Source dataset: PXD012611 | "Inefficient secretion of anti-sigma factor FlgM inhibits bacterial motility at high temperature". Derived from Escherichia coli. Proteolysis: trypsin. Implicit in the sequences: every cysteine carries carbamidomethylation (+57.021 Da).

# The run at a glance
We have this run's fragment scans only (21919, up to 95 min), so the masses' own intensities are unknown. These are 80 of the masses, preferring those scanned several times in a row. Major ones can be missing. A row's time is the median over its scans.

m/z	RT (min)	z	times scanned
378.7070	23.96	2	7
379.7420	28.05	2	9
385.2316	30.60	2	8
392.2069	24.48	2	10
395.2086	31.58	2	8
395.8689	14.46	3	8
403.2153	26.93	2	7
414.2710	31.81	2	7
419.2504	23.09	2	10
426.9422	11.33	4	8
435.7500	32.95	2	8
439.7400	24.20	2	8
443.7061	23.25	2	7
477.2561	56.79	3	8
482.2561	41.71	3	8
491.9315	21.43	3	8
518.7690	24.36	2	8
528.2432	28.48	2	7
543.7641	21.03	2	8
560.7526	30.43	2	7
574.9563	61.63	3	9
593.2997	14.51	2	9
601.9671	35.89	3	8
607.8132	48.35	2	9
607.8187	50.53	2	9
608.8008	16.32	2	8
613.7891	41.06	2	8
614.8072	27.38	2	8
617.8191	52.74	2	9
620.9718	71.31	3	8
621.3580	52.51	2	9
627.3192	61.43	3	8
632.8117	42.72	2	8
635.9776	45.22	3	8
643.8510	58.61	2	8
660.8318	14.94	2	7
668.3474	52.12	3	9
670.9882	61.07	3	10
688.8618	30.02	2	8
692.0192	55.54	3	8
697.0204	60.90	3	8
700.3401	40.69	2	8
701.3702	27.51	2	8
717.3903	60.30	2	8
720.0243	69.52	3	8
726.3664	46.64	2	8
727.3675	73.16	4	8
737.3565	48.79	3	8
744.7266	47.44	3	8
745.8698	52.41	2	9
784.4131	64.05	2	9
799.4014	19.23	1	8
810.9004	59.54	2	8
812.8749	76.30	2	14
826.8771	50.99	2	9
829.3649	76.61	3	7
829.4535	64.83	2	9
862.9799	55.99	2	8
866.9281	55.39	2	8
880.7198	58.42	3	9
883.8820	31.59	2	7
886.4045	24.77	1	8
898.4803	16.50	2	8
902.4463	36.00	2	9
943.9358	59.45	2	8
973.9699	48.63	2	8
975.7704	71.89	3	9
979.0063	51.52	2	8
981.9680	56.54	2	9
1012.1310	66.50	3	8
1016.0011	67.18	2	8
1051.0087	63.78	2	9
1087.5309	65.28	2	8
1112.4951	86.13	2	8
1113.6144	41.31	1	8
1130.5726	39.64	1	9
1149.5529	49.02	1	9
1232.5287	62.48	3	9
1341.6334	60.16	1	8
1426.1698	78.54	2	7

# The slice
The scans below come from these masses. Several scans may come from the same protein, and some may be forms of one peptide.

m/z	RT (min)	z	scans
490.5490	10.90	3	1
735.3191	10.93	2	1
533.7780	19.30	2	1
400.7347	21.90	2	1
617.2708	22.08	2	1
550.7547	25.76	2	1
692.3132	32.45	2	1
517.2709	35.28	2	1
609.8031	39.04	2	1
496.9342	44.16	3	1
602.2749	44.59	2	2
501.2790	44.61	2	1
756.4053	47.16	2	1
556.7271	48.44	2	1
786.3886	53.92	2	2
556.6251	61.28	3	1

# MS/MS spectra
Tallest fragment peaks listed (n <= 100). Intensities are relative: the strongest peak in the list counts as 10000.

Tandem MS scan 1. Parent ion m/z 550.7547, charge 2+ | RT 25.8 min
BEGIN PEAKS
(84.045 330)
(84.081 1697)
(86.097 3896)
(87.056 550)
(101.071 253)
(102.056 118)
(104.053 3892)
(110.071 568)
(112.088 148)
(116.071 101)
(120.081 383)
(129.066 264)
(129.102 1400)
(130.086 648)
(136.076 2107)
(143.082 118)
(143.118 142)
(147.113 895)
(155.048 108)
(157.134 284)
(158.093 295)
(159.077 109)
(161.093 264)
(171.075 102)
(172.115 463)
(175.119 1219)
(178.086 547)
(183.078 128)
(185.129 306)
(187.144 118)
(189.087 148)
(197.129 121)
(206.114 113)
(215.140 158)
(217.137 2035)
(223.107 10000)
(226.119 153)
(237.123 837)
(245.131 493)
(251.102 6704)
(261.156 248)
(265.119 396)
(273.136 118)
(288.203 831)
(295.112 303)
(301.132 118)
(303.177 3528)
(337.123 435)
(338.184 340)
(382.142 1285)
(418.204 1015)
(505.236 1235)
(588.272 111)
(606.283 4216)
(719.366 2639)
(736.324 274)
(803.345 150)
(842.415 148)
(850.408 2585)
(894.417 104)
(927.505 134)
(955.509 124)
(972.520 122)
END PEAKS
Suggested sequence: SYMITSN(deam)GAR (prob. 99%)
Protein: Pyridoxal phosphate phosphatase YigL (yigL, Q8X8L6)
Assigned peaks:
- a2, 223.107
- b2, 251.102
- y6, 606.283
- immonium L/I, 86.097
- immonium M, 104.053
- y3, 303.177
- y7, 719.366
- y8, 850.408
- immonium Y, 136.076
- int MI-CO, 217.137
- b3, 382.142
- y5, 505.236
- y1, 175.119
- y4, 418.204
- int MI, 245.131
- int YM, 295.112
- y1-NH3, 158.093
- int GA, 129.066
- int TS-CO, 161.093
- int GA-CO, 101.071
- int IT, 215.140
- immonium R-NH3, 112.088
- int TS, 189.087
- int IT-H2O, 197.129
- int IT-CO, 187.144
- y6-H2O, 588.272
- int TS-H2O, 171.075

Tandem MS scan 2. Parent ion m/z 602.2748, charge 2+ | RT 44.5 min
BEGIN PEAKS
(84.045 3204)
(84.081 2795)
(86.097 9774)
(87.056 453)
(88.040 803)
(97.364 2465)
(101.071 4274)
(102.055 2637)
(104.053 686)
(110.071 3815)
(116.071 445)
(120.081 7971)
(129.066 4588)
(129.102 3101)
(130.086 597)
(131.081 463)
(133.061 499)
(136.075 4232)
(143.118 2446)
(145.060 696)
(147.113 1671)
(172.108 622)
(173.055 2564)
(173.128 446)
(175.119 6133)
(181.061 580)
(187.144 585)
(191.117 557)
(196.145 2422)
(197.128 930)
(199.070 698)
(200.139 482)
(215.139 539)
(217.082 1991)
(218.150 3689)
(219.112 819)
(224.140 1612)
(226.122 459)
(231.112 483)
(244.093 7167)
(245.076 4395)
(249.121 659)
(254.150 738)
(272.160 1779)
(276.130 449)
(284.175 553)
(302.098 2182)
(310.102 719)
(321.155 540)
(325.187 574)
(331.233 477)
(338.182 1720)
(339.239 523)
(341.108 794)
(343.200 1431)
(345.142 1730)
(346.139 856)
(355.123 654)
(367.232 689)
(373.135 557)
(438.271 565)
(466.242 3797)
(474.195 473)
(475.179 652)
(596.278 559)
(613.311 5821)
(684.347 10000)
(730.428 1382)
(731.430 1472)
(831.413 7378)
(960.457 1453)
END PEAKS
Suggested sequence: AGDEFAFQYR (prob. 99%)
Protein: Glucans biosynthesis protein D (mdoD, Q8X9V1)
Assigned peaks:
- y5, 684.347
- immonium F, 120.081
- y6, 831.413
- b3, 244.093
- y1, 175.119
- y4, 613.311
- b2, 129.066
- int DE, 245.076
- a2, 101.071
- immonium Y, 136.075
- y3, 466.242
- immonium E-H2O, 84.045
- immonium E, 102.055
- int GD, 173.055
- int GDE, 302.098
- int DE-CO, 217.082
- a4, 345.142
- y2, 338.182
- y7, 960.457
- int FA, 219.112
- immonium D, 88.040
- int GD-CO, 145.060
- b4-H2O, 355.123
- y4-NH3, 596.278
- int FA-CO, 191.117
- b4, 373.135
- y2-NH3, 321.155

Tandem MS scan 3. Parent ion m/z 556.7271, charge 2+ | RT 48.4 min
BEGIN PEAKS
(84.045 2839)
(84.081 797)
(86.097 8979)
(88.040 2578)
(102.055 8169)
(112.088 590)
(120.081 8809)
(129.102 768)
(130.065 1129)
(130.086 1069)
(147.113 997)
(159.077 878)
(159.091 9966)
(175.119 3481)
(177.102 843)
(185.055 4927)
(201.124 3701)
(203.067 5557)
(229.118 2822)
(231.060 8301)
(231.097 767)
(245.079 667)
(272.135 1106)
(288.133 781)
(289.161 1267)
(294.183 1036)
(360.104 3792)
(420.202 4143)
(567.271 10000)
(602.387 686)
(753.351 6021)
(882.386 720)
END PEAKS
Suggested sequence: DDEWFMNR (prob. 99%)
Protein: Pyridoxal phosphate phosphatase YigL (yigL, Q8X8L6)
Assigned peaks:
- y4, 567.271
- immonium W, 159.091
- immonium F, 120.081
- b2, 231.060
- immonium E, 102.055
- y5, 753.351
- a2, 203.067
- y3, 420.202
- b3, 360.104
- y1, 175.119
- immonium E-H2O, 84.045
- a1, 88.040
- y2, 289.161
- y2-NH3, 272.135
- y6, 882.386
- int DE, 245.079
- immonium R-NH3, 112.088

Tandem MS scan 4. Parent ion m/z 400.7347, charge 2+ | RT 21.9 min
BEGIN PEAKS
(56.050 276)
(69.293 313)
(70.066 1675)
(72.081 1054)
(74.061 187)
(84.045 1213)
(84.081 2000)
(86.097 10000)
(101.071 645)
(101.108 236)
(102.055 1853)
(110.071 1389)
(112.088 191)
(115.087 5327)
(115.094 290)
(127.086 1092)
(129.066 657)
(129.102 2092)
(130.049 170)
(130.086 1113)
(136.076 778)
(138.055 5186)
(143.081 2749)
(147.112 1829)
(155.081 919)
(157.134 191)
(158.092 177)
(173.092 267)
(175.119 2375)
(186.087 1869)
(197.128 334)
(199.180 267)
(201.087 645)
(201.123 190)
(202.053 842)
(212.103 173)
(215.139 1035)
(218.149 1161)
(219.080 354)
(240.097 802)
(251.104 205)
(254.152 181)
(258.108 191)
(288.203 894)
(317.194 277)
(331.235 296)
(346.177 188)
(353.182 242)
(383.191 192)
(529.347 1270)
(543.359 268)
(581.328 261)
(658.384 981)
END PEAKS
Suggested sequence: AAEQLIR (prob. 85%)
Protein: LPS-assembly lipoprotein LptE (lptE, P0ADC1) (or a close relative)
Assigned peaks:
- immonium L/I, 86.097
- a2, 115.087
- b2, 143.081
- y1, 175.119
- immonium E, 102.055
- y4, 529.347
- immonium E-H2O, 84.045
- y5, 658.384
- y2, 288.203
- int EQ-H2O, 240.097
- immonium Q, 101.071
- int AE, 201.087
- int AE-CO, 173.092
- int EQ, 258.108
- immonium R-NH3, 112.088
- y1-NH3, 158.092

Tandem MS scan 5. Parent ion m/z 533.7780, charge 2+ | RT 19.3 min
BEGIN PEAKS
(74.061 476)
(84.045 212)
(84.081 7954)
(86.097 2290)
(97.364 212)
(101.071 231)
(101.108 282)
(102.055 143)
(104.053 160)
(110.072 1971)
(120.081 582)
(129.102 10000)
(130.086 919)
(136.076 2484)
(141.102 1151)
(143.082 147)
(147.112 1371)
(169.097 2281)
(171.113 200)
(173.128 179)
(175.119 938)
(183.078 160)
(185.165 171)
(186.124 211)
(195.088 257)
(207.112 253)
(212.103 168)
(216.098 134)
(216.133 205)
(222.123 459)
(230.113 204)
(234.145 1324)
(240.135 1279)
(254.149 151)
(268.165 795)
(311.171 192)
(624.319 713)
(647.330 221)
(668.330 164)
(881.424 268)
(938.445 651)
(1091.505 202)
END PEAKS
Suggested sequence: KGSFNGMVAR (prob. 90%)
Protein: Quinone reductase (chrR, P0AGE7)
Assigned peaks:
- immonium K-NH3, 84.081
- b2-NH3, 169.097
- y1, 175.119
- y9, 938.445
- immonium F, 120.081
- a1, 101.108
- y8, 881.424
- y6, 647.330
- b2, 186.124
- immonium M, 104.053

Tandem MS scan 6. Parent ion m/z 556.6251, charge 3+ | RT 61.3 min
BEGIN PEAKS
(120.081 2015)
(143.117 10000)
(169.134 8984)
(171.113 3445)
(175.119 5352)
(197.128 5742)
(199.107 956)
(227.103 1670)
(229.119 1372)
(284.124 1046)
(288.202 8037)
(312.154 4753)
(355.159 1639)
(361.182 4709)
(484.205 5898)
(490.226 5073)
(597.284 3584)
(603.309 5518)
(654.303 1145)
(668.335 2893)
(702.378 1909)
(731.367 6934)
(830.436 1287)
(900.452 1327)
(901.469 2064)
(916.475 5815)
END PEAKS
Suggested sequence: GLPEGAEIAVQLEGER (prob. 99%)
Protein: Beta sliding clamp (dnaN, P0A990)
Assigned peaks:
- a2, 143.117
- y6, 731.367
- int PEGAE, 484.205
- y5, 603.309
- y1, 175.119
- y4, 490.226
- y3, 361.182
- int PEGAEI, 597.284
- b2, 171.113
- y8, 901.469
- int PE, 227.103
- int PEGA, 355.159
- y7, 830.436
- b7, 654.303
- int PEG, 284.124
- int PE-CO, 199.107

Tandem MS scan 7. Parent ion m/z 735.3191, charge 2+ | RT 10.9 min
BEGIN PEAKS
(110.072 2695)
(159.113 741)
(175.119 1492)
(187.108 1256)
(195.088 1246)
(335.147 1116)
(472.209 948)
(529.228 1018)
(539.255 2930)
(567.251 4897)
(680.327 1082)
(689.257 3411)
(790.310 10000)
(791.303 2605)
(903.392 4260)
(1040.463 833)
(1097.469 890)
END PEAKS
Suggested sequence: VSGEGHITCGHCR (prob. 99%)
Protein: L-threonine 3-dehydrogenase (tdh, Q8XEJ1)
Assigned peaks:
- y6, 790.310
- b6, 567.251
- y7, 903.392
- y5, 689.257
- a6, 539.255
- immonium H, 110.072
- y1, 175.119
- b2, 187.108
- int GH, 195.088
- y2, 335.147
- b7, 680.327
- y4, 529.228
- y3, 472.209
- y9, 1097.469
- y8, 1040.463
- a2, 159.113

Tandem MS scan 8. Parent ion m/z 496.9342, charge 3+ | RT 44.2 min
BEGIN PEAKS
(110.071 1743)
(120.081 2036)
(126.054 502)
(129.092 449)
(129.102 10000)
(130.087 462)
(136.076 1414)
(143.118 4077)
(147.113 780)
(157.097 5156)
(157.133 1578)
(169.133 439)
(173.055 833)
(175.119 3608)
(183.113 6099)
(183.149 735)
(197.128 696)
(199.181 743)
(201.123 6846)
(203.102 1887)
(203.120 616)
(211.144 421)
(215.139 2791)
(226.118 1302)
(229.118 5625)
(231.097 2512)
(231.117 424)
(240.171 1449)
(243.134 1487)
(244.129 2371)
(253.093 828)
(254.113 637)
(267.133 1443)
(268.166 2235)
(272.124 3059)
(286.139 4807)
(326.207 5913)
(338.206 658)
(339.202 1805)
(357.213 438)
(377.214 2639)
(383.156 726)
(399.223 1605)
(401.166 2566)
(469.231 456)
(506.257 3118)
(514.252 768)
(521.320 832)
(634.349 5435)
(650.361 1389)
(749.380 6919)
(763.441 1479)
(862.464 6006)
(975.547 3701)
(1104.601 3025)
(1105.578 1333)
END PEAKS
Suggested sequence: LN(deam)GVELLDKETTR (prob. 95%)
Protein: LPS-assembly lipoprotein LptE (lptE, P0ADC1)
Assigned peaks:
- y6, 749.380
- a2, 201.123
- y7, 862.464
- b2, 229.118
- y5, 634.349
- b3, 286.139
- y8, 975.547
- y1, 175.119
- y4, 506.257
- int N(deam)GV, 272.124
- y3, 377.214
- int N(deam)GVE, 401.166
- int GVEL, 399.223
- b5, 514.252
- int LDK, 357.213

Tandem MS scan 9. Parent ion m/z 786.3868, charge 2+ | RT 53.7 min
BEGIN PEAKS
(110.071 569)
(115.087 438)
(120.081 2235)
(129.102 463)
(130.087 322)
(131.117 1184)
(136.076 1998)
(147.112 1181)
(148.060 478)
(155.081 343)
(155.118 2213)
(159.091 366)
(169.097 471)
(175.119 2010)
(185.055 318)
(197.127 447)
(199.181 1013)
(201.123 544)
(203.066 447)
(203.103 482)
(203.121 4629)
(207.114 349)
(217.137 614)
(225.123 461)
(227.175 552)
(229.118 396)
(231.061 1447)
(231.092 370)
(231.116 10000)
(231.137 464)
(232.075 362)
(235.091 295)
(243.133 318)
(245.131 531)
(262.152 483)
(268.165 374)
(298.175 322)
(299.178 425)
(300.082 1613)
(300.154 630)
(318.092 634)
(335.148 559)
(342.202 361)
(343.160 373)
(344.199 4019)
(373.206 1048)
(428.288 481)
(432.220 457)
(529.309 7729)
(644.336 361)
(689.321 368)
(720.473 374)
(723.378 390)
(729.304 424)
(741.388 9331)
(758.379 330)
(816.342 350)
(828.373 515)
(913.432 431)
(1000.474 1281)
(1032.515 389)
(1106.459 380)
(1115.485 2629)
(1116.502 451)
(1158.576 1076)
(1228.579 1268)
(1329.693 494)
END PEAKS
Suggested sequence: VMILDSGDPN(deam)GPLSR (prob. 99%)
Protein: LPS-assembly lipoprotein LptE (lptE, P0ADC1)
Assigned peaks:
- b2, 231.116
- y7, 741.388
- y5, 529.309
- a2, 203.121
- b3, 344.199
- y11, 1115.485
- y1, 175.119
- y10, 1000.474
- y12, 1228.579
- int IL-CO, 199.181
- int MI-CO, 217.137
- int IL, 227.175
- int LS, 201.123
- int MI, 245.131
- y2, 262.152
- int DS, 203.066
- y9, 913.432
- int LD, 229.118
- y7-H2O, 723.378
- int GPL, 268.165
- int ILD, 342.202
- y6, 644.336
- int GP, 155.081
- int PLS, 298.175
- int DS-H2O, 185.055

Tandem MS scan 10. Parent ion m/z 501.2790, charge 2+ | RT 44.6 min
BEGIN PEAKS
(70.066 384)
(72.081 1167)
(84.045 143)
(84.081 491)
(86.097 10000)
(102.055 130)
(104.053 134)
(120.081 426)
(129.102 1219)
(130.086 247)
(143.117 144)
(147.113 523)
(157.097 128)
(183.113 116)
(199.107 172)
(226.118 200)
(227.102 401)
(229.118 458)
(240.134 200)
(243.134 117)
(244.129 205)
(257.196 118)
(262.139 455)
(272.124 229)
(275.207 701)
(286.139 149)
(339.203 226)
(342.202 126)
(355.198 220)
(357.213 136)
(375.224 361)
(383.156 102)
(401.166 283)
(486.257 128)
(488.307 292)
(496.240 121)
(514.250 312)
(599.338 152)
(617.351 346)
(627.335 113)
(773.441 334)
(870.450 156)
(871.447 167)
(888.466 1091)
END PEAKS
Relative to scan 8, this peptide measures about 487.24 Da lighter. Shared peaks include scan 8's b2, b3 and b5. Moved by the same mass: that scan's y5 to 147.113 (y1 here), y6 to 262.139 (y2 here), y7 to 375.224 (y3 here), y8 to 488.307 (y4 here).
Suggested sequence: LN(deam)GVELLDK (prob. 99%)
Protein: LPS-assembly lipoprotein LptE (lptE, P0ADC1)
Assigned peaks:
- immonium L/I, 86.097
- y1-H2O, 129.102
- immonium V, 72.081
- y8, 888.466
- y1, 147.113
- immonium K-NH3, 84.081
- b2, 229.118
- y2, 262.139
- y3, 375.224
- y5, 617.351
- y7, 773.441
- b5, 514.250
- y4, 488.307
- int N(deam)GVE, 401.166
- y1-NH3, 130.086
- int N(deam)GV, 272.124
- y2-H2O, 244.129
- y8-NH3, 871.447
- y8-H2O, 870.450
- y5-H2O, 599.338
- b3, 286.139
- immonium E-H2O, 84.045
- y3-H2O, 357.213
- immonium E, 102.055
- int GV, 157.097
- a5, 486.257
- int VEL, 342.202
- b5-H2O, 496.240
- int EL, 243.134
- b6, 627.335

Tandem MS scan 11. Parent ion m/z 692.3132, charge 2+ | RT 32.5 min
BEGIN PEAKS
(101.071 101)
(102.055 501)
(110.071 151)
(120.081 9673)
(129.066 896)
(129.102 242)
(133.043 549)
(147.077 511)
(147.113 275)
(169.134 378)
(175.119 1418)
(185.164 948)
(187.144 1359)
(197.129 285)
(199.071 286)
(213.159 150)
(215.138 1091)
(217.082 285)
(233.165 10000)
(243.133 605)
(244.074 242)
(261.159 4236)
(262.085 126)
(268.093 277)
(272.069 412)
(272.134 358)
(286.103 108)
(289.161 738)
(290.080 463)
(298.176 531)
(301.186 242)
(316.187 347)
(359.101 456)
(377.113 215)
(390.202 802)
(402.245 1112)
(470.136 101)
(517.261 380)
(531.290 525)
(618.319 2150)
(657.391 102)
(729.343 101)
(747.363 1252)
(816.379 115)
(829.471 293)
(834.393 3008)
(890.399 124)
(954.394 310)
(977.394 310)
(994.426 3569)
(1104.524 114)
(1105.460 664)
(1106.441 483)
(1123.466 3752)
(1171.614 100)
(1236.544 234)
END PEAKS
Suggested sequence: FLECSESELNR (prob. 99%)
Protein: Type I restriction enzyme EcoKI specificity subunit (hsdS, P05719)
Assigned peaks:
- a2, 233.165
- immonium F, 120.081
- b2, 261.159
- y9, 1123.466
- y8, 994.426
- y7, 834.393
- y5, 618.319
- y1, 175.119
- y6, 747.363
- y3, 402.245
- int LE-CO, 215.138
- b3, 390.202
- y2, 289.161
- y9-H2O, 1105.460
- int LE, 243.133
- immonium C(cam), 133.043
- y4, 531.290
- immonium E, 102.055
- y9-NH3, 1106.441
- int EC, 290.080
- int ECS-H2O, 359.101
- int EC-H2O, 272.069
- y2-NH3, 272.134
- y8-NH3, 977.394
- int SE-H2O, 199.071
- int SE, 217.082
- y10, 1236.544
- int ECS, 377.113
- int EC-CO, 262.085
- y7-H2O, 816.379

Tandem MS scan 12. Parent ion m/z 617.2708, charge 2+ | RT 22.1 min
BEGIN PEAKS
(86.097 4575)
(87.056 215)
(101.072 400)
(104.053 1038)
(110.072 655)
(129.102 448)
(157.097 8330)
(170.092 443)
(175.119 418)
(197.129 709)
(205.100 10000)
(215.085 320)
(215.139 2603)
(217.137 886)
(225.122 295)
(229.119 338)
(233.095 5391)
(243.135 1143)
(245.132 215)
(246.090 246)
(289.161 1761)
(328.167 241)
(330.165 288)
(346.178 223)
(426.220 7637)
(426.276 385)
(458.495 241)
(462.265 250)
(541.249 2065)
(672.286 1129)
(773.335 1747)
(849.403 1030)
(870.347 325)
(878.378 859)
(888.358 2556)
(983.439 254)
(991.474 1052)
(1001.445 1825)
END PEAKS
Suggested sequence: TMLDTMN(deam)HGGR (prob. 99%)
Protein: L-threonine 3-dehydrogenase (tdh, Q8XEJ1)
Assigned peaks:
- a2, 205.100
- y4, 426.220
- b2, 233.095
- immonium L/I, 86.097
- y8, 888.358
- y5, 541.249
- y9, 1001.445
- y3, 289.161
- y7, 773.335
- y6, 672.286
- immonium M, 104.053
- int ML-CO, 217.137
- immonium H, 110.072
- y1, 175.119
- int LD, 229.119
- y8-H2O, 870.347
- b2-H2O, 215.085
- int LDT, 330.165
- y9-H2O, 983.439
- b3-H2O, 328.167
- b3, 346.178
- int ML, 245.132

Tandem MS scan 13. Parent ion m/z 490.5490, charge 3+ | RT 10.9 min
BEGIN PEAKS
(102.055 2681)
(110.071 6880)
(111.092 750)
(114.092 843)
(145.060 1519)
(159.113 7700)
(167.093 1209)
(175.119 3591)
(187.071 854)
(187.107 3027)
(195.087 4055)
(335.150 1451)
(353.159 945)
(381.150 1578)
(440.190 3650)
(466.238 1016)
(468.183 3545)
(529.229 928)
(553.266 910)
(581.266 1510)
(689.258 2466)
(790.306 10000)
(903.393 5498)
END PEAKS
Same neutral mass as scan 7, at another charge and at about the same time. The peaks in common include that scan's b2, y1, y2, y4, y5, y6 and y7.
Suggested sequence: VSGEGHITCGHCR (prob. 99%)
Protein: L-threonine 3-dehydrogenase (tdh, Q8XEJ1)
Assigned peaks:
- y6, 790.306
- a2, 159.113
- immonium H, 110.071
- y7, 903.393
- int GH, 195.087
- y1, 175.119
- b2, 187.107
- immonium E, 102.055
- y5, 689.258
- int GEGH, 381.150
- int SG, 145.060
- y2, 335.150
- int GH-CO, 167.093
- y4, 529.229
- int GE, 187.071

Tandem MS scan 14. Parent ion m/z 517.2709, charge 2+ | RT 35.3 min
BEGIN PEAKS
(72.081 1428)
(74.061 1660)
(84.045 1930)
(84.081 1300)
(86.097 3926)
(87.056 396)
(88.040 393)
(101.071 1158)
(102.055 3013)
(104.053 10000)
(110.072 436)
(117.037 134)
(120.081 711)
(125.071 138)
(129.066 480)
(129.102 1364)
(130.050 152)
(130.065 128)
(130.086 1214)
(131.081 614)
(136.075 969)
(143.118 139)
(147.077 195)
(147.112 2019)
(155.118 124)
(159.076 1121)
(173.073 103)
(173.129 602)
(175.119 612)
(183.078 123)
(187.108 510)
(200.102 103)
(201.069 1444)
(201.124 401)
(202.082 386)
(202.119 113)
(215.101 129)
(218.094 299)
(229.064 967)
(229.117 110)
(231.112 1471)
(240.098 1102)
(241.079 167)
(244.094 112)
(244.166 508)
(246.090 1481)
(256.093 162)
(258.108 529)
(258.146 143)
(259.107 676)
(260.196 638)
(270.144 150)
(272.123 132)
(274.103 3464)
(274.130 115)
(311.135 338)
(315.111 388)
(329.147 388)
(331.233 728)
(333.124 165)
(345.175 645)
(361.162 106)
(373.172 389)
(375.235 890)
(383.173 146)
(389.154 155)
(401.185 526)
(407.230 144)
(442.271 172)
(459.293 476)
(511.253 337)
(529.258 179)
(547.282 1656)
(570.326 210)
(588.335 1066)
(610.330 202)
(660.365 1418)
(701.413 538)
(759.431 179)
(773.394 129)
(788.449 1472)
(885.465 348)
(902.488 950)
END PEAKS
Suggested sequence: MNSIEQALK (prob. 99%)
Protein: ECA polysaccharide chain length modulation protein (wzzE, P0AG01)
Assigned peaks:
- immonium M, 104.053
- immonium L/I, 86.097
- immonium E, 102.055
- y1, 147.112
- immonium E-H2O, 84.045
- b2, 246.090
- y7, 788.449
- y1-H2O, 129.102
- immonium K-NH3, 84.081
- y1-NH3, 130.086
- immonium Q, 101.071
- int EQ-H2O, 240.098
- y5, 588.335
- b2-NH3, 229.064
- y8, 902.488
- y3, 331.233
- y2, 260.196
- int SI-CO, 173.129
- y6, 701.413
- int EQ, 258.108
- y4, 459.293
- int SI, 201.124
- immonium N, 87.056
- b3-H2O, 315.111
- int EQA, 329.147
- int NS, 202.082
- y8-NH3, 885.465
- int EQA-H2O, 311.135
- a2, 218.094
- y5-H2O, 570.326
- b3, 333.124
- int QA, 200.102

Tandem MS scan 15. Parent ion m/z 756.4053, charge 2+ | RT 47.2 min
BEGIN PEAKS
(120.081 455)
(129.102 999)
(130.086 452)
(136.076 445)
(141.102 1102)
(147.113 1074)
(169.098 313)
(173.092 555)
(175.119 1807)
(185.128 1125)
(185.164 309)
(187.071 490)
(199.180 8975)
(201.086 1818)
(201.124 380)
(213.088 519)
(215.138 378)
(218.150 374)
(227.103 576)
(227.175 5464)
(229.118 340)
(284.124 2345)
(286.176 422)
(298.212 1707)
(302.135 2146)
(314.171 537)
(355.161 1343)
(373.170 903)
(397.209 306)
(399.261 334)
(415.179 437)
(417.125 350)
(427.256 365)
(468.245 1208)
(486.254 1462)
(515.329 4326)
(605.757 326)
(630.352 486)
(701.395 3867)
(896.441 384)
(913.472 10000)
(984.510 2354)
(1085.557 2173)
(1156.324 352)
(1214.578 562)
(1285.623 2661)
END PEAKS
Suggested sequence: LIAETAPDAN(deam)NLLR (prob. 95%)
Protein: ECA polysaccharide chain length modulation protein (wzzE, P0AG01)
Assigned peaks:
- y8, 913.472
- a2, 199.180
- b2, 227.175
- y4, 515.329
- y6, 701.395
- y9, 984.510
- int APD, 284.124
- y10, 1085.557
- int AET, 302.135
- int AE, 201.086
- y1, 175.119
- b3, 298.212
- int APDA, 355.161
- int IA, 185.128
- int AP-CO, 141.102
- int AETA, 373.170
- int TA, 173.092
- int IAE, 314.171
- int PD, 213.088
- int DA, 187.071
- y5, 630.352
- y8-NH3, 896.441
- b4, 427.256
- a4, 399.261
- int AP, 169.098

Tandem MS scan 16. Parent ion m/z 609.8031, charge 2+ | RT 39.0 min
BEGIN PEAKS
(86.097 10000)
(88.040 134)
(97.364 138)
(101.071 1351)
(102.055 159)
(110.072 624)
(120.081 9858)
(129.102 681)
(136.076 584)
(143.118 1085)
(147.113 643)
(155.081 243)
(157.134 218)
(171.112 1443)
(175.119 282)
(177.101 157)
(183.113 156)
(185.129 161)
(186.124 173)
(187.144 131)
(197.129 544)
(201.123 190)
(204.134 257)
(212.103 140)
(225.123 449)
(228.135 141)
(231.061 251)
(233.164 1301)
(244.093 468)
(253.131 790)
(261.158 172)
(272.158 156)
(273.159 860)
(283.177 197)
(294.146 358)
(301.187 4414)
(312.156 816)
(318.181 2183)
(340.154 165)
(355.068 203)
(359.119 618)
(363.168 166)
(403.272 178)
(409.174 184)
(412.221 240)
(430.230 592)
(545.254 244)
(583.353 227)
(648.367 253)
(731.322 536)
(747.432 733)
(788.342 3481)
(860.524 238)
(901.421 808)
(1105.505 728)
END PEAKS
Suggested sequence: IGFIGGEDEPGK (prob. 99%)
Protein: HTH-type transcriptional regulator EbgR (ebgR, P06846)
Assigned peaks:
- immonium L/I, 86.097
- immonium F, 120.081
- y3, 301.187
- y8, 788.342
- b3, 318.181
- b2, 171.112
- int FI-CO, 233.164
- a2, 143.118
- y9, 901.421
- y11, 1105.505
- y1-H2O, 129.102
- y1, 147.113
- int GGED, 359.119
- y4, 430.230
- y7, 731.322
- int GGE, 244.093
- y2, 204.134
- y5, 545.254
- int PG, 155.081
- y4-H2O, 412.221
- y3-H2O, 283.177
- y2-H2O, 186.124
- int FI, 261.158
- immonium E, 102.055
- int IGG, 228.135
- immonium D, 88.040

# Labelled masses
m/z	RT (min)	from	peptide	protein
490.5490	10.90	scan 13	VSGEGHITCGHCR	tdh
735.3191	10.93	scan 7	VSGEGHITCGHCR	tdh
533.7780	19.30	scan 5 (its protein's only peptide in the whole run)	KGSFNGMVAR	chrR (rests on one peptide)
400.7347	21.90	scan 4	AAEQLIR	lptE (or a close relative)
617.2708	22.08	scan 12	TMLDTMN(deam)HGGR	tdh
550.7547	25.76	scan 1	SYMITSN(deam)GAR	yigL
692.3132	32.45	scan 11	FLECSESELNR	hsdS
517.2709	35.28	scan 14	MNSIEQALK	wzzE
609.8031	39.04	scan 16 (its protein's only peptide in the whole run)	IGFIGGEDEPGK	ebgR (rests on one peptide)
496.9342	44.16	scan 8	LN(deam)GVELLDKETTR	lptE
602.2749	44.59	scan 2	AGDEFAFQYR	mdoD
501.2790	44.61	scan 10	LN(deam)GVELLDK	lptE
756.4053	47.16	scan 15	LIAETAPDAN(deam)NLLR	wzzE
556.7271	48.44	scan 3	DDEWFMNR	yigL
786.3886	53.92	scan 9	VMILDSGDPN(deam)GPLSR	lptE
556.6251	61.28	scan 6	GLPEGAEIAVQLEGER	dnaN

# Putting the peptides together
- Scans 1 and 3: 2 peptides of Pyridoxal phosphate phosphatase YigL (yigL, Q8X8L6). These scans cover residues 60-69 and 108-115 of its 266 residues.
- Scans 4, 8, 9 and 10: 4 peptides of LPS-assembly lipoprotein LptE (lptE, P0ADC1). These scans cover residues 35-49, 57-69 and 151-157 of its 193 residues. 1 of the peptides could also come from a close relative.
- Scans 7, 12 and 13: 2 peptides of L-threonine 3-dehydrogenase (tdh, Q8XEJ1). These scans cover residues 85-97 and 248-258 of its 341 residues.
- Scans 14 and 15: 2 peptides of ECA polysaccharide chain length modulation protein (wzzE, P0AG01). These scans cover residues 163-176 and 224-232 of its 348 residues.